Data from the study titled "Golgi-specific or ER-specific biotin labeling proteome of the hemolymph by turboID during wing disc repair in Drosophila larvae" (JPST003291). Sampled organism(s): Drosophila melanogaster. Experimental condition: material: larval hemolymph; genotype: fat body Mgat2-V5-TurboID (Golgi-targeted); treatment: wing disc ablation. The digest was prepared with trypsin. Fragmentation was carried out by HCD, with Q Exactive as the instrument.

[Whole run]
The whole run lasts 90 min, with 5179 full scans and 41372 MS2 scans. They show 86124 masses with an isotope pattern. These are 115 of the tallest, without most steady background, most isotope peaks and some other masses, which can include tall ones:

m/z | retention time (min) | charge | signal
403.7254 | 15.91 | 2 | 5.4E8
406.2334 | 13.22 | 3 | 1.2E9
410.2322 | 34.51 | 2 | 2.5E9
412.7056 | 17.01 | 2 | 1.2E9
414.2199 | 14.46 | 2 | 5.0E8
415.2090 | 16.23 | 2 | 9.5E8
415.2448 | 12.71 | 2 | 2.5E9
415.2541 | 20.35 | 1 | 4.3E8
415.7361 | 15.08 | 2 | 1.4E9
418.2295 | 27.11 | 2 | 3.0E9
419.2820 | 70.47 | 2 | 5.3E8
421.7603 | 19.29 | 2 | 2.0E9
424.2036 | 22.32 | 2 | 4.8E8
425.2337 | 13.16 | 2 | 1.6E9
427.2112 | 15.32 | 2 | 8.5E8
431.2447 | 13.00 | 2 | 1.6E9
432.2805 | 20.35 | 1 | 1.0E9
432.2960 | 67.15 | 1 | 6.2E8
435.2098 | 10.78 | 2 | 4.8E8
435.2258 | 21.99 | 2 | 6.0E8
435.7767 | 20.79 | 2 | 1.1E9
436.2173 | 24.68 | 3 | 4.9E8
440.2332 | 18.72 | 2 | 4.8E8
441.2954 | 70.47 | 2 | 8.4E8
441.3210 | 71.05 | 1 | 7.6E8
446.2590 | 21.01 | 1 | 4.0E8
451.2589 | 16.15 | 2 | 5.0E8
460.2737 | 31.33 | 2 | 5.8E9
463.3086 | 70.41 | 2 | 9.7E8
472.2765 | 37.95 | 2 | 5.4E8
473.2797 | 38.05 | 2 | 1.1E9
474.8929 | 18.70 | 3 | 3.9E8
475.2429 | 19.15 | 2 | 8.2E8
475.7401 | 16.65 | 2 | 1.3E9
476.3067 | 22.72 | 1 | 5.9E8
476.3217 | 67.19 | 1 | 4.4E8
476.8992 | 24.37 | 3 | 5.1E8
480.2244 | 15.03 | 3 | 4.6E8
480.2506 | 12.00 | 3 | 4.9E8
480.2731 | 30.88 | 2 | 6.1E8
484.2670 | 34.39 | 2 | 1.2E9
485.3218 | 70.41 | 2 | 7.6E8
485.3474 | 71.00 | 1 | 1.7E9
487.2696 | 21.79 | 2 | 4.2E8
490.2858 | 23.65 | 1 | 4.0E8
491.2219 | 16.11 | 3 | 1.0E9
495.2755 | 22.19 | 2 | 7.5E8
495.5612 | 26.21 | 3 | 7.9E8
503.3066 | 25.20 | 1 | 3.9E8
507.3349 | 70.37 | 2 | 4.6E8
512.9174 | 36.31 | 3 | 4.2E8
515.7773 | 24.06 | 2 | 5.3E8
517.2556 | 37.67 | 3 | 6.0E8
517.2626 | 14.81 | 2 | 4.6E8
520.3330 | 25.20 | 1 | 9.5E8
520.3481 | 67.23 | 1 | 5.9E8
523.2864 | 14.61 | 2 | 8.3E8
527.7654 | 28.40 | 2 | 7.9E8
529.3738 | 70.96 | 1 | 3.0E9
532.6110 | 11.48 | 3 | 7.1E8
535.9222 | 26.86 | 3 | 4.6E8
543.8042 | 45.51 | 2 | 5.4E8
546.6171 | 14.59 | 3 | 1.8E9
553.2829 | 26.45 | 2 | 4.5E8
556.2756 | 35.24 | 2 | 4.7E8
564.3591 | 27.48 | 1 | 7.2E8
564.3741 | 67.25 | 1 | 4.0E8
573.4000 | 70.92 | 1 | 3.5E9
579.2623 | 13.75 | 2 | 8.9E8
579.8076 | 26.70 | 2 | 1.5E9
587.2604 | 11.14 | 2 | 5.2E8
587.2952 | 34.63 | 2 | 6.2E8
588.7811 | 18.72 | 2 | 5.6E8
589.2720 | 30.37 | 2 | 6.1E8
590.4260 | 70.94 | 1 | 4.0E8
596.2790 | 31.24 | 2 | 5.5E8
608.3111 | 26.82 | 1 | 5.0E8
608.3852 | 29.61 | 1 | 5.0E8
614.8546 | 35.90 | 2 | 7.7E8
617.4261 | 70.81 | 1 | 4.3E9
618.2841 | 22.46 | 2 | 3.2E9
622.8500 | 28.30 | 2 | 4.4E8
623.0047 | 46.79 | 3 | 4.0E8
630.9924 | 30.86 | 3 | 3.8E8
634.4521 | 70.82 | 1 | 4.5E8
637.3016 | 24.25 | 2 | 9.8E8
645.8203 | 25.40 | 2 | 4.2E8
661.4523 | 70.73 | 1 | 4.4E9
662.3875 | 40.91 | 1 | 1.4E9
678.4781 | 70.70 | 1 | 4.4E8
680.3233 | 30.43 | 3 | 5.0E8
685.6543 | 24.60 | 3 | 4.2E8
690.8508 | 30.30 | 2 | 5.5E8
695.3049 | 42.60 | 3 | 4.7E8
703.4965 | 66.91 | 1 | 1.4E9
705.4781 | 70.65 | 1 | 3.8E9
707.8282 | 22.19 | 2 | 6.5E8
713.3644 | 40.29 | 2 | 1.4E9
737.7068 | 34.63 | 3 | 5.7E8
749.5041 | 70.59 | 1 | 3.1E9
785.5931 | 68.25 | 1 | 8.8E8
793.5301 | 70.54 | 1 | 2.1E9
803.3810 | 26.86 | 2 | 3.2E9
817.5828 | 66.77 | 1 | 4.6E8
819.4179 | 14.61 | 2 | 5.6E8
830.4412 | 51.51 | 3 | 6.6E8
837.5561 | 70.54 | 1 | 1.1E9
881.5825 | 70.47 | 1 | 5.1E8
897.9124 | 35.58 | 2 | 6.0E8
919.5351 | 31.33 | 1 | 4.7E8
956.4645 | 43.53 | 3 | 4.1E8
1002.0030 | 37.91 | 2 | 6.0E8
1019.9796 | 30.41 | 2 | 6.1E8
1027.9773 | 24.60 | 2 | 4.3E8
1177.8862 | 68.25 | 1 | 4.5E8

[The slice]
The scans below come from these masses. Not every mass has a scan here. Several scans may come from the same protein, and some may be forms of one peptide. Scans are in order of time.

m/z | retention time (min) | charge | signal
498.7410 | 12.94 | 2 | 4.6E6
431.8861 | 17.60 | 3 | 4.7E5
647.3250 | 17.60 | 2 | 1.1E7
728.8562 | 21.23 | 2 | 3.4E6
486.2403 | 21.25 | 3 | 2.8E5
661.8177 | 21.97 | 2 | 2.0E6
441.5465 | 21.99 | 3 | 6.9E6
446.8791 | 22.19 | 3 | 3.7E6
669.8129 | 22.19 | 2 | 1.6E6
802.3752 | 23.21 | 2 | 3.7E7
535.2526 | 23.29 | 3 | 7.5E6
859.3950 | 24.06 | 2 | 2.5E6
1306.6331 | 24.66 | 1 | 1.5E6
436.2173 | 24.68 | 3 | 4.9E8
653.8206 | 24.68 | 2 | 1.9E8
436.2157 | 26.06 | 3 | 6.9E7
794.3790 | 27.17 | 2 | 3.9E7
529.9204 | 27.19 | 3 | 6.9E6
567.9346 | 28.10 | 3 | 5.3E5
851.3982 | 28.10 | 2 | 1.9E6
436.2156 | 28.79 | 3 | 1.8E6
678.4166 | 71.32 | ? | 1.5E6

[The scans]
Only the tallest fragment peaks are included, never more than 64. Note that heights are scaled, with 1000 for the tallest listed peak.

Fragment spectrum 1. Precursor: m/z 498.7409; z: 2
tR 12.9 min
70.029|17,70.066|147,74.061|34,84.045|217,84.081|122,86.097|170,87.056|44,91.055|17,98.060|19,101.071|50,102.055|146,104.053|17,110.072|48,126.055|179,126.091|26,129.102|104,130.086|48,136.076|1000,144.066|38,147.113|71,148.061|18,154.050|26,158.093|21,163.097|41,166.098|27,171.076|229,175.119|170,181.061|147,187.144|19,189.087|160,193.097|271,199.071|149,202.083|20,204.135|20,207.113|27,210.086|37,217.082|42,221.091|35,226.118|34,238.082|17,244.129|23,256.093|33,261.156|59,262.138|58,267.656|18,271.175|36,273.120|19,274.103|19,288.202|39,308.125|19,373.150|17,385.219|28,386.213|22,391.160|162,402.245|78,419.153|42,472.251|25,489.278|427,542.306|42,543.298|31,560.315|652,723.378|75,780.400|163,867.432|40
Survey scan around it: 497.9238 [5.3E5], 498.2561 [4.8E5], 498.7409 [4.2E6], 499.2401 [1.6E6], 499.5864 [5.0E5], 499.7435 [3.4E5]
Call: ESGYASNLR
Estimated confidence: almost certain
Protein: Larval serum protein 2 (Lsp2, Q24388)
Fragment annotation:
ion	m/z
E-H2O immonium	84.045
L/I immonium	86.097
N immonium	87.056
a1+	102.055
Y immonium	136.076
y1-NH3+	158.093
y1+	175.119
a2+	189.087
int. GY-CO	193.097
b2-H2O+	199.071
int. SN	202.083
b2+	217.082
int. GY	221.091
b3-H2O+	256.093
y2-NH3+	271.175
int. ASN	273.120
b3+	274.103
y2+	288.202
int. SGY	308.125
y3-NH3+	385.219
y3+	402.245
b4-H2O+	419.153
y4-NH3+	472.251
y4+	489.278
y5-H2O+	542.306
y5+	560.315
y6+	723.378
y7+	780.400
y8+	867.432

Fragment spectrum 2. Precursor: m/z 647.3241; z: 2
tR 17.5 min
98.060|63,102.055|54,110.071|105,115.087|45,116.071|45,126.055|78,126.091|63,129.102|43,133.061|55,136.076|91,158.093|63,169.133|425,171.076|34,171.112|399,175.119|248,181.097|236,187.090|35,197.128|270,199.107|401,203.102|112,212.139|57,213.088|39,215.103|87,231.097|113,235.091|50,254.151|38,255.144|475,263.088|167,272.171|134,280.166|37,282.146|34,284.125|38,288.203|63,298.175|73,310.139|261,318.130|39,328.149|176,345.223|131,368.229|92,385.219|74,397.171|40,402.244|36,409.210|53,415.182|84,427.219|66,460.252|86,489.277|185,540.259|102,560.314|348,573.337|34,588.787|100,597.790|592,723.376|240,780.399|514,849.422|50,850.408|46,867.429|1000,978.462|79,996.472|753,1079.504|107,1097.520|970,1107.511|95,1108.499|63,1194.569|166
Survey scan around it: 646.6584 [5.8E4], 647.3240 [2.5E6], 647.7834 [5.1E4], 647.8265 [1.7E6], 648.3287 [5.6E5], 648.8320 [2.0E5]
Relative to scan 1, the neutral mass is about 297.17 Da heavier. Recurring here: that scan's y1+, y2+, y3+, y4+, y5+, y6+, y7+ and y8+.
Call: VPTESGYASNLR
Estimated confidence: almost certain
Protein: Larval serum protein 2 (Lsp2, Q24388)
Fragment annotation:
ion	m/z
E immonium	102.055
Y immonium	136.076
y1-NH3+	158.093
a2+	169.133
int. PT-CO	171.112
y1+	175.119
int. PT-H2O	181.097
b2+	197.128
int. PT	199.107
int. TE-CO	203.102
int. TE-H2O	213.088
int. TE	231.097
b3-H2O+	280.166
y2+	288.203
b3+	298.175
int. PTE-H2O	310.139
int. TES	318.130
int. PTE	328.149
y3-NH3+	385.219
y3+	402.244
b4-H2O+	409.210
int. PTES	415.182
b4+	427.219
y4+	489.277
y10-H2O++	540.259
y5+	560.314
y11-H2O++	588.787
y11++	597.790
y6+	723.376
y7+	780.399
y8-H2O+	849.422
y8-NH3+	850.408
y8+	867.429
y9-H2O+	978.462
y9+	996.472
y10-H2O+	1079.504
y10+	1097.520
y11+	1194.569

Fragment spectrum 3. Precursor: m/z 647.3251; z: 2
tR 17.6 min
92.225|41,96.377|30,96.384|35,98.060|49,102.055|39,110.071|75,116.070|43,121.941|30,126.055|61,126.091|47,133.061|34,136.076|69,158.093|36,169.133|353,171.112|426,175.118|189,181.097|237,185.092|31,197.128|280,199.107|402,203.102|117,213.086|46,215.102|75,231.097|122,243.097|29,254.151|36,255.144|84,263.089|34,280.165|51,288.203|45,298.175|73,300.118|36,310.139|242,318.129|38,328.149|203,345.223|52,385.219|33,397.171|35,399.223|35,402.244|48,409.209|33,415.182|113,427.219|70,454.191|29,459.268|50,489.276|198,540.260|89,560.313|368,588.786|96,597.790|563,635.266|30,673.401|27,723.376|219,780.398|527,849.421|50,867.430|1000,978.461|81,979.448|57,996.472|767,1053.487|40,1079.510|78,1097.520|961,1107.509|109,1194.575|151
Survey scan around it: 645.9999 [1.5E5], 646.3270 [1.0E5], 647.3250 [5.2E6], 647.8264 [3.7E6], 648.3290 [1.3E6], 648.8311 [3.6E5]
The same precursor as scan 2 and at about the same time. Recurring here: that scan's y5+, y6+, y7+, y8+, y9+, y10+, y11+ and y11++.
Call: VPTESGYASNLR
Estimated confidence: almost certain
Protein: Larval serum protein 2 (Lsp2, Q24388)
Fragment annotation:
ion	m/z
E immonium	102.055
Y immonium	136.076
y1-NH3+	158.093
a2+	169.133
int. PT-CO	171.112
y1+	175.118
int. PT-H2O	181.097
b2+	197.128
int. PT	199.107
int. TE-CO	203.102
int. TE-H2O	213.086
int. TE	231.097
b3-H2O+	280.165
y2+	288.203
b3+	298.175
int. TES-H2O	300.118
int. PTE-H2O	310.139
int. TES	318.129
int. PTE	328.149
y3-NH3+	385.219
a4+	399.223
y3+	402.244
b4-H2O+	409.209
int. PTES	415.182
b4+	427.219
y4+	489.276
y10-H2O++	540.260
y5+	560.313
y11-H2O++	588.786
y11++	597.790
int. PTESGY	635.266
y6+	723.376
y7+	780.398
y8-H2O+	849.421
y8+	867.430
y9-H2O+	978.461
y9-NH3+	979.448
y9+	996.472
y10-H2O+	1079.510
y10+	1097.520
y11+	1194.575

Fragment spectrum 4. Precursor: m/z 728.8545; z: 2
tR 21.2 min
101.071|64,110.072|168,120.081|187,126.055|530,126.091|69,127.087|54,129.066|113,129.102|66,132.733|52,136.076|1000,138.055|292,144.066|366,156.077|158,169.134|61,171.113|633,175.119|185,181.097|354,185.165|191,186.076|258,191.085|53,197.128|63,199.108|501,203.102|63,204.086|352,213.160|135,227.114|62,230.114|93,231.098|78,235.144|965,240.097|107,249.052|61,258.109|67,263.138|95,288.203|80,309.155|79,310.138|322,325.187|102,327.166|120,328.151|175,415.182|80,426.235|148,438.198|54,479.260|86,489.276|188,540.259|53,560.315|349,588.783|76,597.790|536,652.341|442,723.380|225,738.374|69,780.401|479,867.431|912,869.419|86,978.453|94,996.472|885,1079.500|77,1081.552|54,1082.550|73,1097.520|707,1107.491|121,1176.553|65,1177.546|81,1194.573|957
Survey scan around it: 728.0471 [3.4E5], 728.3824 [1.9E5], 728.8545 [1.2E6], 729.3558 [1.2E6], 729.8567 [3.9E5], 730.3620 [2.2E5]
Against scan 3, this peptide measures about 163.06 Da heavier. Shared peaks include scan 3's y5+, y6+, y7+, y8+, y9+, y10+, y11+ and y11++.
Call: YVPTESGYASNLR
Estimated confidence: almost certain
Protein: Larval serum protein 2 (Lsp2, Q24388)
Fragment annotation:
ion	m/z
Y immonium	136.076
int. VP-CO	169.134
int. PT-CO	171.113
y1+	175.119
int. PT-H2O	181.097
int. VP	197.128
int. PT	199.108
int. TE-CO	203.102
int. TE	231.098
a2+	235.144
b2+	263.138
y2+	288.203
int. PTE-H2O	310.138
int. PTE	328.151
int. PTES	415.182
y4+	489.276
y10-H2O++	540.259
y5+	560.315
y11-H2O++	588.783
y11++	597.790
y6+	723.380
y7+	780.401
y8+	867.431
y9+	996.472
y10+	1097.520
y11-H2O+	1176.553
y11-NH3+	1177.546
y11+	1194.573

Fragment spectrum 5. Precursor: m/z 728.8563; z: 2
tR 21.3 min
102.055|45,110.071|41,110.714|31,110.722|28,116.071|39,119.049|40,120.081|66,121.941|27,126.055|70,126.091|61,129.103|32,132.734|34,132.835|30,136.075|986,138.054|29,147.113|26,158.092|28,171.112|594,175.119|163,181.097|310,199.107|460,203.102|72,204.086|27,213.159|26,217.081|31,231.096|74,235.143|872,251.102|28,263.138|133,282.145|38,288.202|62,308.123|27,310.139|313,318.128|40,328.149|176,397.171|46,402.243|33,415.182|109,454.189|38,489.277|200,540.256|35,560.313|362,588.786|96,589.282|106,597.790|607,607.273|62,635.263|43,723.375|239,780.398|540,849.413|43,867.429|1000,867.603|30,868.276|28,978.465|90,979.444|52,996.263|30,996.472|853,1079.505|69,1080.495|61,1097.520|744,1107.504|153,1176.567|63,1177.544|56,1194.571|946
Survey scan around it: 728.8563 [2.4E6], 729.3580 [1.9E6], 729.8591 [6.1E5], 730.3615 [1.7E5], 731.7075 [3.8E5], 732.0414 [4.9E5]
Same precursor as scan 4 and at about the same time. The peaks in common include that scan's y5+, y6+, y7+, y8+, y9+, y10+, y11+ and y11++.
Call: YVPTESGYASNLR
Estimated confidence: almost certain
Protein: Larval serum protein 2 (Lsp2, Q24388)
Fragment annotation:
ion	m/z
E immonium	102.055
Y immonium	136.075
y1-NH3+	158.092
int. PT-CO	171.112
y1+	175.119
int. PT-H2O	181.097
int. PT	199.107
int. TE-CO	203.102
int. ES	217.081
int. TE	231.096
a2+	235.143
b2+	263.138
y2+	288.202
int. SGY	308.123
int. PTE-H2O	310.139
int. TES	318.128
int. PTE	328.149
y3+	402.243
int. PTES	415.182
y4+	489.277
y10-H2O++	540.256
y5+	560.313
y11-H2O++	588.786
y11-NH3++	589.282
y11++	597.790
int. PTESGY	635.263
y6+	723.375
y7+	780.398
y8-H2O+	849.413
y8+	867.429
y9-H2O+	978.465
y9-NH3+	979.444
y9+	996.472
y10-H2O+	1079.505
y10-NH3+	1080.495
y10+	1097.520
y11-H2O+	1176.567
y11-NH3+	1177.544
y11+	1194.571

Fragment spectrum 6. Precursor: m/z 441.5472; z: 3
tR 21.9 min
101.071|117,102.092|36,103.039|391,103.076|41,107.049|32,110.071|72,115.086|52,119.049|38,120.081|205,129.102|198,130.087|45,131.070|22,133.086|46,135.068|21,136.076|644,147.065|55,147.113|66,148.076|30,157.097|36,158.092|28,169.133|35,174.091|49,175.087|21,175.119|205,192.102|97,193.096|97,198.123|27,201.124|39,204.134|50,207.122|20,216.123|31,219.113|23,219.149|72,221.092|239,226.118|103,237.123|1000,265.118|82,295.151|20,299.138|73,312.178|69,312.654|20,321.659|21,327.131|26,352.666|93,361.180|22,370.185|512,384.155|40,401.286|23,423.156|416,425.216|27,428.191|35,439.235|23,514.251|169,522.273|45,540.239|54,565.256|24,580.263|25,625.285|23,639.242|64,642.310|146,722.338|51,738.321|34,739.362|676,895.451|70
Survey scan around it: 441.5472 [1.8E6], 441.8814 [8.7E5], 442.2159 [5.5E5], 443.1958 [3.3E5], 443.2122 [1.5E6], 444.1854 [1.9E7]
Call: TYYGVPQW[Oxidation]HR
Estimated confidence: highly likely
Protein: Larval serum protein 2 (Lsp2, Q24388)
Fragment annotation:
ion	m/z
Q immonium	101.071
H immonium	110.071
int. GV-CO	129.102
Y immonium	136.076
int. GV	157.097
y1-NH3+	158.092
y1+	175.119
int. YG-CO	193.096
int. PQ-CO	198.123
int. YG	221.092
int. PQ	226.118
a2+	237.123
b2+	265.118
y2-NH3+	295.151
int. YY-CO	299.138
y2+	312.178
y4++	321.659
int. YY	327.131
y5++	370.185
int. YYG	384.155
int. PQW[Oxidation]	428.191
y3+	514.251
y4-NH3+	625.285
y4+	642.310
y5-NH3+	722.338
y5+	739.362
y7+	895.451

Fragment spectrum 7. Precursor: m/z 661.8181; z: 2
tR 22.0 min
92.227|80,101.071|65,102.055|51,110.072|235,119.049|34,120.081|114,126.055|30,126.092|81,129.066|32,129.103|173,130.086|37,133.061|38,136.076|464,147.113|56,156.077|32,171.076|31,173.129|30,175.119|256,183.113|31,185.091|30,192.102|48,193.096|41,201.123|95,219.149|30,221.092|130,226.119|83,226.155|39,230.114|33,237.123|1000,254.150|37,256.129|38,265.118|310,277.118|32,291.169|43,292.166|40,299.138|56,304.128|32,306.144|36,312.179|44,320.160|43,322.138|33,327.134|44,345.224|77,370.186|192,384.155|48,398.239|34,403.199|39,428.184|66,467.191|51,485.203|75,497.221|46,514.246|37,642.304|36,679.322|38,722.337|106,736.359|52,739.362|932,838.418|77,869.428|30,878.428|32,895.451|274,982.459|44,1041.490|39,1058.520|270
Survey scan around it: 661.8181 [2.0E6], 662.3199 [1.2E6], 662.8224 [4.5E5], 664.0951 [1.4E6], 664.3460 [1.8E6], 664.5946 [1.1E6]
The same neutral mass as scan 6, at another charge and at about the same time. The peaks in common include scan 6's b2+, y1+, y2+, y3+, y4+, y5+, y5++ and y7+.
Call: TYYGVPQW[Oxidation]HR
Estimated confidence: more likely than not
Protein: Larval serum protein 2 (Lsp2, Q24388), if the peptide is right
Fragment annotation:
ion	m/z
Q immonium	101.071
H immonium	110.072
Y immonium	136.076
y1+	175.119
int. YG-CO	193.096
int. YG	221.092
int. PQ	226.119
a2+	237.123
int. GVP	254.150
b2+	265.118
int. YY-CO	299.138
y2+	312.179
int. YGV	320.160
int. YY	327.134
y5++	370.186
int. YYG	384.155
b3+	428.184
b4-H2O+	467.191
b4+	485.203
y3-NH3+	497.221
y3+	514.246
y4+	642.304
y5-NH3+	722.337
y5+	739.362
y6+	838.418
y7-NH3+	878.428
y7+	895.451
y8-NH3+	1041.490
y8+	1058.520

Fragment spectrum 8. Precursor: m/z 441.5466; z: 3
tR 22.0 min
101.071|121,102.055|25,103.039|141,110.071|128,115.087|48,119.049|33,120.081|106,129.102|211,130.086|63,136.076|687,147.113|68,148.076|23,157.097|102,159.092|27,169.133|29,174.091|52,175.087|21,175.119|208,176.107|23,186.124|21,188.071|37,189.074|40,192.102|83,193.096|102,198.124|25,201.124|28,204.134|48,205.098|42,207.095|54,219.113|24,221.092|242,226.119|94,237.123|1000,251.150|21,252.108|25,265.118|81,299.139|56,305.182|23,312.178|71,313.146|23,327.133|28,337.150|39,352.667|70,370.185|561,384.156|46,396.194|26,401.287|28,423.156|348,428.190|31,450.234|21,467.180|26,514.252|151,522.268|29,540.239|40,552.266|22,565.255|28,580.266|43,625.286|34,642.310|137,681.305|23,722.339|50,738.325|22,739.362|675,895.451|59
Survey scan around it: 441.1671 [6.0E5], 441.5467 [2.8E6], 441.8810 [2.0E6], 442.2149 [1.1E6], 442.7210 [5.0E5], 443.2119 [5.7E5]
Same precursor as scan 6 and at about the same time. Recurring here: that scan's b2+, y1+, y2+, y3+, y4+, y5+, y5++ and y7+.
Call: TYYGVPQW[Oxidation]HR
Estimated confidence: highly likely
Protein: Larval serum protein 2 (Lsp2, Q24388)
Fragment annotation:
ion	m/z
Q immonium	101.071
H immonium	110.071
int. GV-CO	129.102
Y immonium	136.076
int. GV	157.097
W immonium	159.092
y1+	175.119
int. YG-CO	193.096
int. PQ-CO	198.124
int. YG	221.092
int. PQ	226.119
a2+	237.123
b2+	265.118
int. YY-CO	299.139
y2+	312.178
y4-NH3++	313.146
int. YY	327.133
y5++	370.185
int. YYG	384.156
int. PQW[Oxidation]	428.190
y3+	514.252
int. PQW[Oxidation]H	565.255
y4-NH3+	625.286
y4+	642.310
y5-NH3+	722.339
y5+	739.362
y7+	895.451

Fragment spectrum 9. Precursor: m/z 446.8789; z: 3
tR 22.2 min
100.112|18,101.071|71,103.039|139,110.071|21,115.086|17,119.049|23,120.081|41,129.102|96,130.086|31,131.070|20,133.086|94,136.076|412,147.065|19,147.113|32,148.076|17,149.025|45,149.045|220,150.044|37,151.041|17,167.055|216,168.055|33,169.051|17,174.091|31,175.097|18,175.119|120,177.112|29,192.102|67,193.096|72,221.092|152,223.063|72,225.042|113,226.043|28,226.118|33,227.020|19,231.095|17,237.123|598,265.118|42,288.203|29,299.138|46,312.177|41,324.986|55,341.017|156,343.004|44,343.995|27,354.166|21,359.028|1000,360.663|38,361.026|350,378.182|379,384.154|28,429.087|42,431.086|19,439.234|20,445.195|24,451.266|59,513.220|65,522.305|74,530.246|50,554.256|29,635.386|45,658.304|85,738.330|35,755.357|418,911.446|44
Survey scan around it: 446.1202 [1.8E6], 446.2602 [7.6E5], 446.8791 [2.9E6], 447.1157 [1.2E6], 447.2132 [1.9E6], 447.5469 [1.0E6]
Compared with scan 6, this peptide measures about 16.00 Da heavier. The peaks in common include scan 6's b2+, y1+ and y2+. Moved by the same mass, divided by the ion's charge: that scan's y3+ to 530.246, y4+ to 658.304, y5+ to 755.357, y5++ to 378.182, y7+ to 911.446.
Call: TYYGVPQW[Dioxidation]HR
Estimated confidence: highly likely
Protein: Larval serum protein 2 (Lsp2, Q24388)
Fragment annotation:
ion	m/z
Q immonium	101.071
H immonium	110.071
Y immonium	136.076
y1+	175.119
a2+	237.123
b2+	265.118
y2+	312.177
y5++	378.182
int. YYG	384.154
y3-NH3+	513.220
y3+	530.246
y4+	658.304
y5-NH3+	738.330
y5+	755.357
y7+	911.446

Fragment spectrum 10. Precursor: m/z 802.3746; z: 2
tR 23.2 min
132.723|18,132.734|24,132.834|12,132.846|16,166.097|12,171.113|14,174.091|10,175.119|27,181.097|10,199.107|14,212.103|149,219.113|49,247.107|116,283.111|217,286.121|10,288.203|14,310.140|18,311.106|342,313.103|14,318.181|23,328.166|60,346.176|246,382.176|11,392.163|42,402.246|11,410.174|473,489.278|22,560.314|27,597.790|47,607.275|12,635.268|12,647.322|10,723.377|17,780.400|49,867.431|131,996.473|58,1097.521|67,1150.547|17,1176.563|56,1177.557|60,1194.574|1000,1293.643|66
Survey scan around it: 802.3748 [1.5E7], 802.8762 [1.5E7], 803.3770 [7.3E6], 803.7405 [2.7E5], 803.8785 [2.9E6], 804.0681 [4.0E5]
Against scan 5, the neutral mass is about 147.04 Da heavier. The peaks in common include scan 5's y5+, y6+, y7+, y8+, y9+, y10+, y11+ and y11++. Moved by the same mass: scan 5's b2+ to 410.174 (b3+ here).
Call: M[Oxidation]YVPTESGYASNLR
Estimated confidence: almost certain
Protein: Larval serum protein 2 (Lsp2, Q24388)
Fragment annotation:
ion	m/z
int. PT-CO	171.113
y1+	175.119
int. PT-H2O	181.097
int. PT	199.107
b2-CH4SO+	247.107
a2+	283.111
y2+	288.203
b2+	311.106
b3-CH4SO+	346.176
a3+	382.176
b3-H2O+	392.163
y3+	402.246
b3+	410.174
y4+	489.278
y5+	560.314
y11++	597.790
int. PTESGY	635.268
y12++	647.322
y6+	723.377
y7+	780.400
y8+	867.431
y9+	996.473
y10+	1097.521
y11-H2O+	1176.563
y11-NH3+	1177.557
y11+	1194.574
y12+	1293.643

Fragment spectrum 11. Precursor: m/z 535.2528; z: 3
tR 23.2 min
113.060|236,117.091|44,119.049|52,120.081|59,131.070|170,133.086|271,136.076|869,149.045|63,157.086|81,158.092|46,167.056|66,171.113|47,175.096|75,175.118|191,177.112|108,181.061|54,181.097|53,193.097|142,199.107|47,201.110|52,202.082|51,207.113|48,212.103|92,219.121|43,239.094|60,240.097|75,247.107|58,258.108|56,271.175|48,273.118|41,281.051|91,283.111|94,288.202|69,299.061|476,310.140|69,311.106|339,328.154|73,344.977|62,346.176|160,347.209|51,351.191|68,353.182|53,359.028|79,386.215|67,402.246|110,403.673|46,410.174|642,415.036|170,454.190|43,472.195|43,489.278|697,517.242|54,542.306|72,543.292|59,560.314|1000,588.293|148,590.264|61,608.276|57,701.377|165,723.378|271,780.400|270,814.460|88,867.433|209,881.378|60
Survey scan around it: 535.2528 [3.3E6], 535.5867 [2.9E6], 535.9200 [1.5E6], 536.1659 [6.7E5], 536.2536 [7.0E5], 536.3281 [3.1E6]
Same neutral mass as scan 10, in a different charge state and at about the same time. Recurring here: that scan's y1+, y2+, y3+, y4+, y5+, y6+, y7+ and y8+.
Call: M[Oxidation]YVPTESGYASNLR
Estimated confidence: almost certain
Protein: Larval serum protein 2 (Lsp2, Q24388)
Fragment annotation:
ion	m/z
Y immonium	136.076
y1-NH3+	158.092
int. PT-CO	171.113
y1+	175.118
int. PT-H2O	181.097
int. PT	199.107
int. SN	202.082
b2-CH4SO+	247.107
y2-NH3+	271.175
int. ASN	273.118
a2+	283.111
y2+	288.202
b2+	311.106
b3-CH4SO+	346.176
y3+	402.246
b3+	410.174
y4+	489.278
y5-H2O+	542.306
y5-NH3+	543.292
y5+	560.314
b5-H2O+	590.264
b5+	608.276
y6+	723.378
y7+	780.400
y8+	867.433
b8+	881.378

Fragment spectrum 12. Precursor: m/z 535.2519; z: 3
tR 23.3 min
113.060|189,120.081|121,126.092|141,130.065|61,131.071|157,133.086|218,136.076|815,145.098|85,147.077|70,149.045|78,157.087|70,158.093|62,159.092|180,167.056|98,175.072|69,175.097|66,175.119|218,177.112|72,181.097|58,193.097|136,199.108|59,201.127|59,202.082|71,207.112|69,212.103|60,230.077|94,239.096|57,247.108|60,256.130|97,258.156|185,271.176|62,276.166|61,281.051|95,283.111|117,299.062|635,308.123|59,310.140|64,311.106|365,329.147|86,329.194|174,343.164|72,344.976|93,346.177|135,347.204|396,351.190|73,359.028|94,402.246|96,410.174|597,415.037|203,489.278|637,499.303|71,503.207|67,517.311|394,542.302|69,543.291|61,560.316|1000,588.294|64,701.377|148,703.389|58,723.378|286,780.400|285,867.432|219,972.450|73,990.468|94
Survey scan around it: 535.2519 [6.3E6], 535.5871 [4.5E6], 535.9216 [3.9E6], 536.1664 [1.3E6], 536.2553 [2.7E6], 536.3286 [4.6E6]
Same neutral mass as scan 10, at another charge and at about the same time. Recurring here: scan 10's b3+, y1+, y3+, y4+, y5+, y6+, y7+ and y8+.
Call: M[Oxidation]YVPTESGYASNLR
Estimated confidence: almost certain
Protein: Larval serum protein 2 (Lsp2, Q24388)
Fragment annotation:
ion	m/z
Y immonium	136.076
y1-NH3+	158.093
y1+	175.119
int. PT-H2O	181.097
int. PT	199.108
int. SN	202.082
b2-CH4SO+	247.108
y2-NH3+	271.176
a2+	283.111
int. SGY	308.123
b2+	311.106
b3-CH4SO+	346.177
y3+	402.246
b3+	410.174
y4+	489.278
y5-H2O+	542.302
y5-NH3+	543.291
y5+	560.316
y6+	723.378
y7+	780.400
y8+	867.432

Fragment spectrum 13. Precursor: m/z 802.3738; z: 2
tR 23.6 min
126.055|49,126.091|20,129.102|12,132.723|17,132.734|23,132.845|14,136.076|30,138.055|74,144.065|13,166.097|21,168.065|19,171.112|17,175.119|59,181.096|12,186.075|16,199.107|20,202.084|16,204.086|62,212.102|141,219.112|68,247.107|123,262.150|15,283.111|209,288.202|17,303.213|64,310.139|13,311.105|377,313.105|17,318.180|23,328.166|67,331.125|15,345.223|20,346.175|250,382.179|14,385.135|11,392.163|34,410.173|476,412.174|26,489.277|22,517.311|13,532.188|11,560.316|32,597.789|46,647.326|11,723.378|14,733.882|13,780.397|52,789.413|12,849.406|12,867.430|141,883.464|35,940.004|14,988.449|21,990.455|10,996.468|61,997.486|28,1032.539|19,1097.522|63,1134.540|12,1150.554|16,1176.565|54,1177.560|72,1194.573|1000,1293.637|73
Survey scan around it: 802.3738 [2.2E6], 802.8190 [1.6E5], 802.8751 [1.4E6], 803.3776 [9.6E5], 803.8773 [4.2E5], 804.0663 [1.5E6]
The same neutral mass as scan 12, in a different charge state and at about the same time. Recurring here: that scan's b2+, b3+, y1+, y4+, y5+, y6+, y7+ and y8+.
Call: M[Oxidation]YVPTESGYASNLR
Estimated confidence: almost certain
Protein: Larval serum protein 2 (Lsp2, Q24388)
Fragment annotation:
ion	m/z
Y immonium	136.076
int. PT-CO	171.112
y1+	175.119
int. PT-H2O	181.096
int. PT	199.107
int. SN	202.084
b2-CH4SO+	247.107
a2+	283.111
y2+	288.202
b2+	311.105
b3-CH4SO+	346.175
a3+	382.179
b3-H2O+	392.163
b3+	410.173
y4+	489.277
y5+	560.316
y11++	597.789
y12++	647.326
y6+	723.378
y7+	780.397
y8+	867.430
y9+	996.468
y10+	1097.522
y11-H2O+	1176.565
y11-H2O+ iso1	1177.560
y11+	1194.573
y12+	1293.637

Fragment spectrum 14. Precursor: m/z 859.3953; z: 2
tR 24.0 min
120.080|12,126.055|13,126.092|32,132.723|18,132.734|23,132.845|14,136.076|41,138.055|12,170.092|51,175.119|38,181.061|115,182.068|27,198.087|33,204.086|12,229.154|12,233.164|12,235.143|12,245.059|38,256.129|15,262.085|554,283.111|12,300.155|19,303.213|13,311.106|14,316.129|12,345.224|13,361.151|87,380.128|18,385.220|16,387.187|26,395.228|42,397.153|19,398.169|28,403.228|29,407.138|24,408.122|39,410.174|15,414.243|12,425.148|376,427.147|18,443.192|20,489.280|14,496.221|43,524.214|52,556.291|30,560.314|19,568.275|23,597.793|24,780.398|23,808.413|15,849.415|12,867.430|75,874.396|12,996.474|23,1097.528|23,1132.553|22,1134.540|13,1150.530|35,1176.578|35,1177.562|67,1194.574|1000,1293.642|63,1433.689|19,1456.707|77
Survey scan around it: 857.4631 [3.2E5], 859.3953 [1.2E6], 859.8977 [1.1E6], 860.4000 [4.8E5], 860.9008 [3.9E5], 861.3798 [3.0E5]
Against scan 11, this peptide measures about 114.04 Da heavier. The peaks in common include that scan's y1+, y4+, y5+, y7+ and y8+. Shifted by that mass: scan 11's b2+ to 425.148 (b3+ here), b3+ to 524.214 (b4+ here).
Call: NM[Oxidation]YVPTESGYASNLR
Estimated confidence: almost certain
Protein: Larval serum protein 2 (Lsp2, Q24388)
Fragment annotation:
ion	m/z
Y immonium	136.076
y1+	175.119
b2-CH4SO+	198.087
b2-NH3+	245.059
b2+	262.085
int. M[Oxidation]Y-CO	283.111
int. M[Oxidation]Y	311.106
b3-CH4SO+	361.151
y3-NH3+	385.220
a3+	397.153
b3-H2O+	407.138
b3-NH3+	408.122
int. M[Oxidation]YV	410.174
b3+	425.148
y4+	489.280
a4+	496.221
b4+	524.214
y5+	560.314
y11++	597.793
y7+	780.398
y8-H2O+	849.415
y8+	867.430
b8-CH4SO+	874.396
y9+	996.474
y10+	1097.528
y11+	1194.574
y12+	1293.642
y13+	1456.707

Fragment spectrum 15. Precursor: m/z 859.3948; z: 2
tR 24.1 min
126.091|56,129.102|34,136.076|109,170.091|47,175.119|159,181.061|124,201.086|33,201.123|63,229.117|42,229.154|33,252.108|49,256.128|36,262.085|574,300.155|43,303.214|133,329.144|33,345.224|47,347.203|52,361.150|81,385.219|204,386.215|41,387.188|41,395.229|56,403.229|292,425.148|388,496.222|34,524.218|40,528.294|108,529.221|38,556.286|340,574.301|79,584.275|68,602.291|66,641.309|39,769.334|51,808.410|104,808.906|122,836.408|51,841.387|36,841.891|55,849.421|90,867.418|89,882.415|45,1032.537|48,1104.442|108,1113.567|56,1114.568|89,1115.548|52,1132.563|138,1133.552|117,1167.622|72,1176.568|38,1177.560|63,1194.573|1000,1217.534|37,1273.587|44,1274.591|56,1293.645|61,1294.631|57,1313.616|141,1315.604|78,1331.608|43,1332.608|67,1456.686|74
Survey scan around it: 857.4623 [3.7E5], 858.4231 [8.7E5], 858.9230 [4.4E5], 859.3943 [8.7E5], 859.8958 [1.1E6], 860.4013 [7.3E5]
Same precursor as scan 14 and at about the same time. Shared peaks include that scan's b2+, b3+, b4+, y1+, y11+, y12+ and y13+.
Call: NM[Oxidation]YVPTESGYASNLR
Estimated confidence: more likely than not
Protein: Larval serum protein 2 (Lsp2, Q24388), if the peptide is right
Fragment annotation:
ion	m/z
Y immonium	136.076
y1+	175.119
b2+	262.085
b3-CH4SO+	361.150
y3-NH3+	385.219
b3+	425.148
a4+	496.222
b4+	524.218
y8-H2O+	849.421
y11-H2O+	1176.568
y11-NH3+	1177.560
y11+	1194.573
y12+	1293.645
y13+	1456.686

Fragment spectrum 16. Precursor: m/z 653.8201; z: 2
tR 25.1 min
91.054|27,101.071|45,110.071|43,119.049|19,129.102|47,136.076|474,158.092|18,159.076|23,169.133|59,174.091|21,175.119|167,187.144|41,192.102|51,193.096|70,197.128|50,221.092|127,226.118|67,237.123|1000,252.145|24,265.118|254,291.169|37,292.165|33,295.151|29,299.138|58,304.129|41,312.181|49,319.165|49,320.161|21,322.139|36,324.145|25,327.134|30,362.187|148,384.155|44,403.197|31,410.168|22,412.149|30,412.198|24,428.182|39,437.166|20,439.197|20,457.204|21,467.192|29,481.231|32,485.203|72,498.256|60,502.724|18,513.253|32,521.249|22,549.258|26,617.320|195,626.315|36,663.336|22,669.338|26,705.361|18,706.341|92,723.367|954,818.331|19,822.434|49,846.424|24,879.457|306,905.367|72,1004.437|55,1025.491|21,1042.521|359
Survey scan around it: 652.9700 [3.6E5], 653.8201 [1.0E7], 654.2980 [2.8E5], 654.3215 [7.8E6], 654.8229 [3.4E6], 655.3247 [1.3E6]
Against scan 8, this peptide measures about 15.99 Da lighter. The peaks in common include scan 8's b2+, y1+ and y2+. Moved by the same mass, divided by the ion's charge: scan 8's y3+ to 498.256, y4+ to 626.315, y5+ to 723.367, y5++ to 362.187, y7+ to 879.457.
Call: TYYGVPQWHR
Estimated confidence: almost certain
Protein: Larval serum protein 2 (Lsp2, Q24388)
Fragment annotation:
ion	m/z
Q immonium	101.071
H immonium	110.071
Y immonium	136.076
y1-NH3+	158.092
int. VP-CO	169.133
y1+	175.119
int. YG-CO	193.096
int. VP	197.128
int. YG	221.092
int. PQ	226.118
a2+	237.123
b2+	265.118
y2-NH3+	295.151
int. YY-CO	299.138
y2+	312.181
int. YGV	320.161
int. WH	324.145
int. YY	327.134
y5++	362.187
int. YYG	384.155
b3-H2O+	410.168
int. PQW	412.198
b3+	428.182
a4+	457.204
b4-H2O+	467.192
y3-NH3+	481.231
b4+	485.203
y3+	498.256
y8-NH3++	513.253
int. PQWH	549.258
y4+	626.315
y5-NH3+	706.341
y5+	723.367
y6+	822.434
y7+	879.457
y8-NH3+	1025.491
y8+	1042.521

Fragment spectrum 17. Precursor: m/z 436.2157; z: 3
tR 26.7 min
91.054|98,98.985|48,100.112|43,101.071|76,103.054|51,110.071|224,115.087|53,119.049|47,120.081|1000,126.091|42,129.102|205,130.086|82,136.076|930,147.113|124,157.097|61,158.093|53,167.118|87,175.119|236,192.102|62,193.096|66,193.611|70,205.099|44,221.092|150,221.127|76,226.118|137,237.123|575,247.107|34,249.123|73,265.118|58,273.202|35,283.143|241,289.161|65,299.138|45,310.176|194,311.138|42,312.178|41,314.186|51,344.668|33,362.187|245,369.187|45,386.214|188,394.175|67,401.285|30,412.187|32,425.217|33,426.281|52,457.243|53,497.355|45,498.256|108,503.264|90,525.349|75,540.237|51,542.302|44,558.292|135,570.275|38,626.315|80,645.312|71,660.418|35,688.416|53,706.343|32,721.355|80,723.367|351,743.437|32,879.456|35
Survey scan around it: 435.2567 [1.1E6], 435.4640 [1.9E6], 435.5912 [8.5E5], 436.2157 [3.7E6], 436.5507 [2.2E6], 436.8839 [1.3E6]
Same neutral mass as scan 16, in a different charge state, but 2 min later. Recurring here: that scan's b2+, y1+, y2+, y3+, y4+, y5+, y5++ and y7+.
Call: TYYGVPQWHR
Estimated confidence: almost certain
Protein: Larval serum protein 2 (Lsp2, Q24388)
Fragment annotation:
ion	m/z
Q immonium	101.071
H immonium	110.071
Y immonium	136.076
y1-NH3+	158.093
y1+	175.119
a2+	237.123
b2-H2O+	247.107
b2+	265.118
y2+	312.178
y5++	362.187
y3+	498.256
y4+	626.315
y5-NH3+	706.343
y5+	723.367
y7+	879.456

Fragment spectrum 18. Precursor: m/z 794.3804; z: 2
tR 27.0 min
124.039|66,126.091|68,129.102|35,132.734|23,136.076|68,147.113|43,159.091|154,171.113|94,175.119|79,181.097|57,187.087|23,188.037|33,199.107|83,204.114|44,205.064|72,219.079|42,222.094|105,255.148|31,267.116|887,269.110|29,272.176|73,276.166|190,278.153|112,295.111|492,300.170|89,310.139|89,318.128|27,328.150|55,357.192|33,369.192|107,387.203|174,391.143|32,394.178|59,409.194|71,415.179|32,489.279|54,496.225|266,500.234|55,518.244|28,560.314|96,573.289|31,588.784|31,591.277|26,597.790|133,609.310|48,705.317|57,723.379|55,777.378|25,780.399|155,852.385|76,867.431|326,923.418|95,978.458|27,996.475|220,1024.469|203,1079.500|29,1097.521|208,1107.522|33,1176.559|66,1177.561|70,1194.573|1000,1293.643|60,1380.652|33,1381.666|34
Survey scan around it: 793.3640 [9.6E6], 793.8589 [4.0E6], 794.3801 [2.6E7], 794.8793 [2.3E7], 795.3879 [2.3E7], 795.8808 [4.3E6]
Against scan 13, this peptide measures about 15.99 Da lighter. Shared peaks include scan 13's y6+, y7+, y8+, y9+, y10+, y11+, y11++ and y12+. Shifted by that mass: that scan's b2+ to 295.111, b3+ to 394.178.
Call: MYVPTESGYASNLR
Estimated confidence: almost certain
Protein: Larval serum protein 2 (Lsp2, Q24388)
Fragment annotation:
ion	m/z
Y immonium	136.076
int. PT-CO	171.113
y1+	175.119
int. PT-H2O	181.097
int. PT	199.107
a2+	267.116
b2+	295.111
int. PTE-H2O	310.139
int. TES	318.128
int. PTE	328.150
b3+	394.178
int. PTES	415.179
y4+	489.279
y5+	560.314
y11-H2O++	588.784
y11++	597.790
y6+	723.379
y7+	780.399
y8+	867.431
y9-H2O+	978.458
y9+	996.475
y10+	1097.521
y11-H2O+	1176.559
y11-H2O+ iso1	1177.561
y11+	1194.573
y12+	1293.643

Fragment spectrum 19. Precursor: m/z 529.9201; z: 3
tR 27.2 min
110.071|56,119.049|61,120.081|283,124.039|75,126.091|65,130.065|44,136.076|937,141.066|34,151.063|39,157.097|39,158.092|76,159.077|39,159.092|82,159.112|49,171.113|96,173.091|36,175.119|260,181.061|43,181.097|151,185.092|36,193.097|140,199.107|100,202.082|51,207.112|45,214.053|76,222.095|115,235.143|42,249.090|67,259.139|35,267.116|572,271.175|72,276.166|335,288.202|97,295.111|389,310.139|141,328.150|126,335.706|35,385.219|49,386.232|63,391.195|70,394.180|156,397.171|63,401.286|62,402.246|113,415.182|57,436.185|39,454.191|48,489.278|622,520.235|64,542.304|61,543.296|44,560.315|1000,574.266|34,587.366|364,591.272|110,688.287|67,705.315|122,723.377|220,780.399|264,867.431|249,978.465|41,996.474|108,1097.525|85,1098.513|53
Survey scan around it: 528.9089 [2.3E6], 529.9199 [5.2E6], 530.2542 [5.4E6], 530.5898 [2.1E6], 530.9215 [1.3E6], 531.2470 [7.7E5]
The same neutral mass as scan 18, in a different charge state and at about the same time. Recurring here: scan 18's y1+, y4+, y5+, y6+, y7+, y8+, y9+ and y10+.
Call: MYVPTESGYASNLR
Estimated confidence: almost certain
Protein: Larval serum protein 2 (Lsp2, Q24388)
Fragment annotation:
ion	m/z
Y immonium	136.076
int. AS-H2O	141.066
y1-NH3+	158.092
int. AS	159.077
int. PT-CO	171.113
y1+	175.119
int. PT-H2O	181.097
int. PT	199.107
int. SN	202.082
a2+	267.116
y2-NH3+	271.175
y2+	288.202
b2+	295.111
int. PTE-H2O	310.139
int. PTE	328.150
y3-NH3+	385.219
b3+	394.180
y3+	402.246
int. PTES	415.182
int. YASN	436.185
y4+	489.278
y5-H2O+	542.304
y5+	560.315
b5-H2O+	574.266
y6+	723.377
y7+	780.399
y8+	867.431
y9-H2O+	978.465
y9+	996.474
y10+	1097.525

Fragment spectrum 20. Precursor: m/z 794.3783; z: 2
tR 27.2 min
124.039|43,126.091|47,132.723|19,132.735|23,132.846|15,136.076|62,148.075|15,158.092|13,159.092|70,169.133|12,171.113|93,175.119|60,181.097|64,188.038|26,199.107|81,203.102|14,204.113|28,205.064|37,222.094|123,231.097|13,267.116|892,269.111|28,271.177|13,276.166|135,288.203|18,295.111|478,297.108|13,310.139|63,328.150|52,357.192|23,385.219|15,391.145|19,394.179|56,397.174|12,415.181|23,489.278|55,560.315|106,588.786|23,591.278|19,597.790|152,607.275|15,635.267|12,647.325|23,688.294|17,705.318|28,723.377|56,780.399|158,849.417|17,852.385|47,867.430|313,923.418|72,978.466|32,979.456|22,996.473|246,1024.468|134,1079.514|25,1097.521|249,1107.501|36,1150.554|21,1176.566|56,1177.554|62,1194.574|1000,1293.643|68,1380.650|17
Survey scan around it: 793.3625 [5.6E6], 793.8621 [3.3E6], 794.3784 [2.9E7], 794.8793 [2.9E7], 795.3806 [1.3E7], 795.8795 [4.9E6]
Same neutral mass as scan 19, at another charge and at about the same time. Recurring here: that scan's y2+, y4+, y5+, y6+, y7+, y8+, y9+ and y10+.
Call: MYVPTESGYASNLR
Estimated confidence: almost certain
Protein: Larval serum protein 2 (Lsp2, Q24388)
Fragment annotation:
ion	m/z
Y immonium	136.076
y1-NH3+	158.092
int. PT-CO	171.113
y1+	175.119
int. PT-H2O	181.097
int. PT	199.107
int. TE-CO	203.102
int. TE	231.097
a2+	267.116
y2-NH3+	271.177
y2+	288.203
b2+	295.111
int. PTE-H2O	310.139
int. PTE	328.150
y3-NH3+	385.219
b3+	394.179
int. PTES	415.181
y4+	489.278
y5+	560.315
y11-H2O++	588.786
y11++	597.790
int. PTESGY	635.267
y12++	647.325
y6+	723.377
y7+	780.399
y8-H2O+	849.417
y8+	867.430
y9-H2O+	978.466
y9-NH3+	979.456
y9+	996.473
y10-H2O+	1079.514
y10+	1097.521
y11-H2O+	1176.566
y11-NH3+	1177.554
y11+	1194.574
y12+	1293.643

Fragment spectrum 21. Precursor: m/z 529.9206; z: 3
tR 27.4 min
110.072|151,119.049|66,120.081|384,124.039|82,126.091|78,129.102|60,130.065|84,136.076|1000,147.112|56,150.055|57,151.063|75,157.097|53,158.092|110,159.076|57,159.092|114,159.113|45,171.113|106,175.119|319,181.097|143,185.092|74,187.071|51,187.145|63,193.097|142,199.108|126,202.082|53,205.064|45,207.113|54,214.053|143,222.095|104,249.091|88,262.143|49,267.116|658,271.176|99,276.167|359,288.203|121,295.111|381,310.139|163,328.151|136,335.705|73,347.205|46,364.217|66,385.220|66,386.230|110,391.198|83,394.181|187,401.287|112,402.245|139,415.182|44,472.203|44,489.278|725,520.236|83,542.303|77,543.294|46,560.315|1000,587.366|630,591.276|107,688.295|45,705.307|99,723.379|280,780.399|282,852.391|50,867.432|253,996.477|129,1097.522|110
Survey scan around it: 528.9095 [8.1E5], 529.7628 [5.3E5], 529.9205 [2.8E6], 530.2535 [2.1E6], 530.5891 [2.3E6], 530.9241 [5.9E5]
The same precursor as scan 19 and at about the same time. Recurring here: that scan's y3+, y4+, y5+, y6+, y7+, y8+, y9+ and y10+.
Call: MYVPTESGYASNLR
Estimated confidence: almost certain
Protein: Larval serum protein 2 (Lsp2, Q24388)
Fragment annotation:
ion	m/z
Y immonium	136.076
y1-NH3+	158.092
int. AS	159.076
int. PT-CO	171.113
y1+	175.119
int. PT-H2O	181.097
int. PT	199.108
int. SN	202.082
a2+	267.116
y2-NH3+	271.176
y2+	288.203
b2+	295.111
int. PTE-H2O	310.139
int. PTE	328.151
y3-NH3+	385.220
b3+	394.181
y3+	402.245
int. PTES	415.182
int. PTESG	472.203
y4+	489.278
y5-H2O+	542.303
y5-NH3+	543.294
y5+	560.315
y6+	723.379
y7+	780.399
y8+	867.432
y9+	996.477
y10+	1097.522

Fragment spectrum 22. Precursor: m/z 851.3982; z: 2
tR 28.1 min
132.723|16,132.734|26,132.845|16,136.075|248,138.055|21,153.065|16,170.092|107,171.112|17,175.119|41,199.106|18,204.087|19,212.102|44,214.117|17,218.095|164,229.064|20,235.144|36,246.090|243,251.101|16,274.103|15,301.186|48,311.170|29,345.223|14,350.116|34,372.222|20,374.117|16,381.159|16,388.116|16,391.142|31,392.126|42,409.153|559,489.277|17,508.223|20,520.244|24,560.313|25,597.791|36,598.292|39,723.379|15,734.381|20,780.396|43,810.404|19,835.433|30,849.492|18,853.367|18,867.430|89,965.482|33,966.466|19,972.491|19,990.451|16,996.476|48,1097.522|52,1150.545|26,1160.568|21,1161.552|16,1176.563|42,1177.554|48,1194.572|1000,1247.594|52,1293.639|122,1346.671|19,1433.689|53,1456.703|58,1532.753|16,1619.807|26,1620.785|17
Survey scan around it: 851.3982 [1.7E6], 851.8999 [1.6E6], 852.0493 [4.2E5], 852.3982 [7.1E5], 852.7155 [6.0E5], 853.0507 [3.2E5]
Against scan 14, this peptide measures about 15.99 Da lighter. The peaks in common include scan 14's y7+, y8+, y9+, y10+, y11+, y11++, y12+ and y13+. Shifted by that mass: that scan's b2+ to 246.090, b3+ to 409.153, b4+ to 508.223.
Call: NMYVPTESGYASNLR
Estimated confidence: almost certain
Protein: Larval serum protein 2 (Lsp2, Q24388)
Fragment annotation:
ion	m/z
Y immonium	136.075
int. PT-CO	171.112
y1+	175.119
int. PT	199.106
a2+	218.095
b2-NH3+	229.064
b2+	246.090
int. ESG	274.103
a3+	381.159
b3-H2O+	391.142
b3-NH3+	392.126
b3+	409.153
y4+	489.277
b4+	508.223
y5+	560.313
y11++	597.791
y11++ iso1	598.292
y6+	723.379
y7+	780.396
y8+	867.430
y9+	996.476
y10+	1097.522
y11-H2O+	1176.563
y11-NH3+	1177.554
y11+	1194.572
y12+	1293.639
y13+	1456.703

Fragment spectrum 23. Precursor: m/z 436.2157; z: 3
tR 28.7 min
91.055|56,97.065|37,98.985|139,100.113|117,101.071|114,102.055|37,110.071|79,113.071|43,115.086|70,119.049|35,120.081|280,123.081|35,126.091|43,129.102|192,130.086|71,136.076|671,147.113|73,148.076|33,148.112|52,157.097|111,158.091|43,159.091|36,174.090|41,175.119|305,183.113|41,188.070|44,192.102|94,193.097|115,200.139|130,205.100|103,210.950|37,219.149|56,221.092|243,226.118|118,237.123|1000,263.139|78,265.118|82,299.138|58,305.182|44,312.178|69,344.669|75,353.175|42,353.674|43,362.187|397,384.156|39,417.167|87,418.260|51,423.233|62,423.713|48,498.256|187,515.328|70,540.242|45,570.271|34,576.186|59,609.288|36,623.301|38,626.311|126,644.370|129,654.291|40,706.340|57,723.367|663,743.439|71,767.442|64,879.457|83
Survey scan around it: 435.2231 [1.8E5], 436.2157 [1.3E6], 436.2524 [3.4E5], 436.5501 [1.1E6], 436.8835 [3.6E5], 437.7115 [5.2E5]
Same precursor as scan 17, but 2 min later. Shared peaks include scan 17's b2+, y1+, y2+, y3+, y4+, y5+, y5++ and y7+.
Call: TYYGVPQWHR
Estimated confidence: almost certain
Protein: Larval serum protein 2 (Lsp2, Q24388)
Fragment annotation:
ion	m/z
Q immonium	101.071
H immonium	110.071
int. GV-CO	129.102
Y immonium	136.076
int. GV	157.097
y1-NH3+	158.091
W immonium	159.091
y1+	175.119
int. YG-CO	193.097
int. YG	221.092
int. PQ	226.118
a2+	237.123
b2+	265.118
y2+	312.178
y5-NH3++	353.674
y5++	362.187
int. YYG	384.156
y3+	498.256
y4-NH3+	609.288
y4+	626.311
y5-NH3+	706.340
y5+	723.367
y7+	879.457

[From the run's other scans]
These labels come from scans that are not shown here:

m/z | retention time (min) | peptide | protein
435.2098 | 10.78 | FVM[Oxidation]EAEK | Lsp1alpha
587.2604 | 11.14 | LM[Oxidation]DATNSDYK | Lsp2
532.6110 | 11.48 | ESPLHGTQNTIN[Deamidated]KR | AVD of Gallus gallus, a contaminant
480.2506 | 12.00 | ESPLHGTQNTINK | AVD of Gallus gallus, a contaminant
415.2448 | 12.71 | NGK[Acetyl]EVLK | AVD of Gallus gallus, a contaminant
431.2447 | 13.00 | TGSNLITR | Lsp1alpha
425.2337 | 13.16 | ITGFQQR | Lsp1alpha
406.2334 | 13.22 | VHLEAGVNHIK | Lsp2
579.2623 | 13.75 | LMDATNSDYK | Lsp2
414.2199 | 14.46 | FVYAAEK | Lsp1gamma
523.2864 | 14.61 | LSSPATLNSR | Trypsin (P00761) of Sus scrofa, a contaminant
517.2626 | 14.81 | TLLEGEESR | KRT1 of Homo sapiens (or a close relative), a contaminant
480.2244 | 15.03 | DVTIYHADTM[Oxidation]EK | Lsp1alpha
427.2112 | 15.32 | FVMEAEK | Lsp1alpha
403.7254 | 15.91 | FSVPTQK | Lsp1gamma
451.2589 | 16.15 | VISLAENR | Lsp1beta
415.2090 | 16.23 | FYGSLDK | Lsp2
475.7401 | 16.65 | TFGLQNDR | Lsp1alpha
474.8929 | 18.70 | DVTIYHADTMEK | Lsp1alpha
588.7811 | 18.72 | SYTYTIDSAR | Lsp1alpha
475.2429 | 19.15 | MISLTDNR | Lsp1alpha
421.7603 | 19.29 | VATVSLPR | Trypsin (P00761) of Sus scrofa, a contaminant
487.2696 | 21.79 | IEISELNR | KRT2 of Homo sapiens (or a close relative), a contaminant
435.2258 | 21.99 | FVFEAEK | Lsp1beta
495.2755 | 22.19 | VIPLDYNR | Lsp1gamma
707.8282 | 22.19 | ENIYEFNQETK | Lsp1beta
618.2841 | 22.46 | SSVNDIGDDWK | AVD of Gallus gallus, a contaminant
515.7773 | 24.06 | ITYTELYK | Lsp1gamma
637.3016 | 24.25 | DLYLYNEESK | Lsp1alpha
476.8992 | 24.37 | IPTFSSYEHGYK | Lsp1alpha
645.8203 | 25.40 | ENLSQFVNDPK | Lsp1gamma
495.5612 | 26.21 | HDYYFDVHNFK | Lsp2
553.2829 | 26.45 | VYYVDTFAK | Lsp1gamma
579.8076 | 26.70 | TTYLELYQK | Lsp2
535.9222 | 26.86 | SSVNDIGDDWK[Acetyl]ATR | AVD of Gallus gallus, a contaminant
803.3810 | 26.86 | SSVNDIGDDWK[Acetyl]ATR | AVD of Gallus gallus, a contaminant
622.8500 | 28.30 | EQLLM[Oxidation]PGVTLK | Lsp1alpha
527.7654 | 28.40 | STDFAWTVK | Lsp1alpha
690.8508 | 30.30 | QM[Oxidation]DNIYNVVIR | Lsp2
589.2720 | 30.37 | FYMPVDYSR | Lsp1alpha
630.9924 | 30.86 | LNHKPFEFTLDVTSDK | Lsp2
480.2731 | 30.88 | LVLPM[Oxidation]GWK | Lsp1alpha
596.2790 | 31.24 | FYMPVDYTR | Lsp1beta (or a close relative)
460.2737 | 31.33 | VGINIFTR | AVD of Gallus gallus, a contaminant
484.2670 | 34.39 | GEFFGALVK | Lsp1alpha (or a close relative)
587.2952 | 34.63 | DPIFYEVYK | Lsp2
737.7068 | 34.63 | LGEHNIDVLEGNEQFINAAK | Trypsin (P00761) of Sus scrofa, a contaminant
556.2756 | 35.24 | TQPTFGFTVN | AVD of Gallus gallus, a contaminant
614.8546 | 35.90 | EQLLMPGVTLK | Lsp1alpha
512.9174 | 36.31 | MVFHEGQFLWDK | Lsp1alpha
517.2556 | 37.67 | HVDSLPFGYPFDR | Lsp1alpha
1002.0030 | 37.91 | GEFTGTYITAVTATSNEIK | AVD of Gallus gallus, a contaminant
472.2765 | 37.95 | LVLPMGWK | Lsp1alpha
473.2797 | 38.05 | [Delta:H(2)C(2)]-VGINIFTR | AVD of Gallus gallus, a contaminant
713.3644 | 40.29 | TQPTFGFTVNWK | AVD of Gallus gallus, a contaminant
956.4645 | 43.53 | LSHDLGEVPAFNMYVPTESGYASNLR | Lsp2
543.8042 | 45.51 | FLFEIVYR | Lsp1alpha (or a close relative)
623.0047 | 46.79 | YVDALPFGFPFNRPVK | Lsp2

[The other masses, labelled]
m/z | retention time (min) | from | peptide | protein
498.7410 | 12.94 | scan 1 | ESGYASNLR | Lsp2
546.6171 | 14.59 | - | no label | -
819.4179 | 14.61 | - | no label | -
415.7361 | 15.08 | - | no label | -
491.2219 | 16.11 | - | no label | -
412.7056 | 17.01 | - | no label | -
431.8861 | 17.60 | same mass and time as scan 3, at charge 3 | VPTESGYASNLR | Lsp2
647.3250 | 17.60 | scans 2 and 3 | VPTESGYASNLR | Lsp2
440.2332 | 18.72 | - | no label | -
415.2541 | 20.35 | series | likely an ethoxylated polymer, in a series 44.026 Da apart in neutral mass | -
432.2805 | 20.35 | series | likely an ethoxylated polymer, in a series 44.026 Da apart in neutral mass | -
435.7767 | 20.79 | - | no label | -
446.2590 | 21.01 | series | likely an ethoxylated polymer, in a series 44.026 Da apart in neutral mass | -
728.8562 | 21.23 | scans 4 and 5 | YVPTESGYASNLR | Lsp2
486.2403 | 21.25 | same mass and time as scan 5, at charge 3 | YVPTESGYASNLR | Lsp2
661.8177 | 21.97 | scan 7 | TYYGVPQW[Oxidation]HR (uncertain) | Lsp2, if the peptide is right
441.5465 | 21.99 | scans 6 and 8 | TYYGVPQW[Oxidation]HR | Lsp2
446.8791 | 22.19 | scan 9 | TYYGVPQW[Dioxidation]HR | Lsp2
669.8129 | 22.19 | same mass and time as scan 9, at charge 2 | TYYGVPQW[Dioxidation]HR | Lsp2
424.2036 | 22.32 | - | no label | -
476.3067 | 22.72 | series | likely an ethoxylated polymer, in a series 44.026 Da apart in neutral mass | -
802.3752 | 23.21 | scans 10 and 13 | M[Oxidation]YVPTESGYASNLR | Lsp2
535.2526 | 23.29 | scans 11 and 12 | M[Oxidation]YVPTESGYASNLR | Lsp2
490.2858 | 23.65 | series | likely an ethoxylated polymer, in a series 44.026 Da apart in neutral mass | -
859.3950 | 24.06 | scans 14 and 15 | NM[Oxidation]YVPTESGYASNLR | Lsp2
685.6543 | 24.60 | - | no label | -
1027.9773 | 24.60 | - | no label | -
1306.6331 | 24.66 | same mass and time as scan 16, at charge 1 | TYYGVPQWHR | Lsp2
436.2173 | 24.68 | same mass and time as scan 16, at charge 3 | TYYGVPQWHR | Lsp2
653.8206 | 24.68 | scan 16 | TYYGVPQWHR | Lsp2
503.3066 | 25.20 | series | likely an ethoxylated polymer, in a series 44.026 Da apart in neutral mass | -
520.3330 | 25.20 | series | likely an ethoxylated polymer, in a series 44.026 Da apart in neutral mass | -
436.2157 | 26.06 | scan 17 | TYYGVPQWHR | Lsp2
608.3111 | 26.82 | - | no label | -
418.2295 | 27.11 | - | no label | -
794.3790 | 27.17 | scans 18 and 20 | MYVPTESGYASNLR | Lsp2
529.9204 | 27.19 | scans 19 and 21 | MYVPTESGYASNLR | Lsp2
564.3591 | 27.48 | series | likely an ethoxylated polymer, in a series 44.026 Da apart in neutral mass | -
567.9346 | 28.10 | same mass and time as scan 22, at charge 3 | NMYVPTESGYASNLR | Lsp2
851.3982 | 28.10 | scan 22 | NMYVPTESGYASNLR | Lsp2
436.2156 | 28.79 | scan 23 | TYYGVPQWHR | Lsp2
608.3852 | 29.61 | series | likely an ethoxylated polymer, in a series 44.026 Da apart in neutral mass | -
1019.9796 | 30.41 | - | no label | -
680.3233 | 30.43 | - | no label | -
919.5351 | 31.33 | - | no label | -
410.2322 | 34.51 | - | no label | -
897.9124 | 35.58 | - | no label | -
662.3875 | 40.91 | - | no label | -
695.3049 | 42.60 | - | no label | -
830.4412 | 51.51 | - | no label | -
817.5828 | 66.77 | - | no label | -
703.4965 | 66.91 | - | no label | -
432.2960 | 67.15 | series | likely an ethoxylated polymer, in a series 44.026 Da apart in neutral mass | -
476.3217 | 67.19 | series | likely an ethoxylated polymer, in a series 44.026 Da apart in neutral mass | -
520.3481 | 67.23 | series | likely an ethoxylated polymer, in a series 44.026 Da apart in neutral mass | -
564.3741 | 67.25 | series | likely an ethoxylated polymer, in a series 44.026 Da apart in neutral mass | -
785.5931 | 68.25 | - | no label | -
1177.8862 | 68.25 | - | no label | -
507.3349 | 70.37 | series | likely an ethoxylated polymer, in a series 44.026 Da apart in neutral mass | -
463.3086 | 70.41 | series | likely an ethoxylated polymer, in a series 44.026 Da apart in neutral mass | -
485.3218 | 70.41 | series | likely an ethoxylated polymer, in a series 44.026 Da apart in neutral mass | -
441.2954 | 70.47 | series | likely an ethoxylated polymer, in a series 44.026 Da apart in neutral mass | -
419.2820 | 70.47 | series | likely an ethoxylated polymer, in a series 44.026 Da apart in neutral mass | -
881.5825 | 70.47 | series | likely an ethoxylated polymer, in a series 44.026 Da apart in neutral mass | -
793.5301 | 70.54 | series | likely an ethoxylated polymer, in a series 44.026 Da apart in neutral mass | -
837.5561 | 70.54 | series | likely an ethoxylated polymer, in a series 44.026 Da apart in neutral mass | -
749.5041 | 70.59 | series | likely an ethoxylated polymer, in a series 44.026 Da apart in neutral mass | -
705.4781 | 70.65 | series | likely an ethoxylated polymer, in a series 44.026 Da apart in neutral mass | -
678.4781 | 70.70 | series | likely an ethoxylated polymer, in a series 44.026 Da apart in neutral mass | -
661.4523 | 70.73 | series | likely an ethoxylated polymer, in a series 44.026 Da apart in neutral mass | -
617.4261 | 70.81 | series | likely an ethoxylated polymer, in a series 44.026 Da apart in neutral mass | -
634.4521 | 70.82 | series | likely an ethoxylated polymer, in a series 44.026 Da apart in neutral mass | -
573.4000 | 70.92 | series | likely an ethoxylated polymer, in a series 44.026 Da apart in neutral mass | -
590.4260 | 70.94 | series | likely an ethoxylated polymer, in a series 44.026 Da apart in neutral mass | -
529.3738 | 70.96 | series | likely an ethoxylated polymer, in a series 44.026 Da apart in neutral mass | -
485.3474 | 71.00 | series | likely an ethoxylated polymer, in a series 44.026 Da apart in neutral mass | -
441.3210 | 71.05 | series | likely an ethoxylated polymer, in a series 44.026 Da apart in neutral mass | -
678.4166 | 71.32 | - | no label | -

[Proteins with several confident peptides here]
- Scans 1, 2, 3, 4, 5, 6, 8, 9, 10, 11, 12, 13, 14, 16, 17, 18, 19, 20, 21, 22 and 23: 6 peptides of Larval serum protein 2 (Lsp2, Q24388). These scans cover residues 286-310 of its 701 residues. Scans 7 and 15 may belong here too.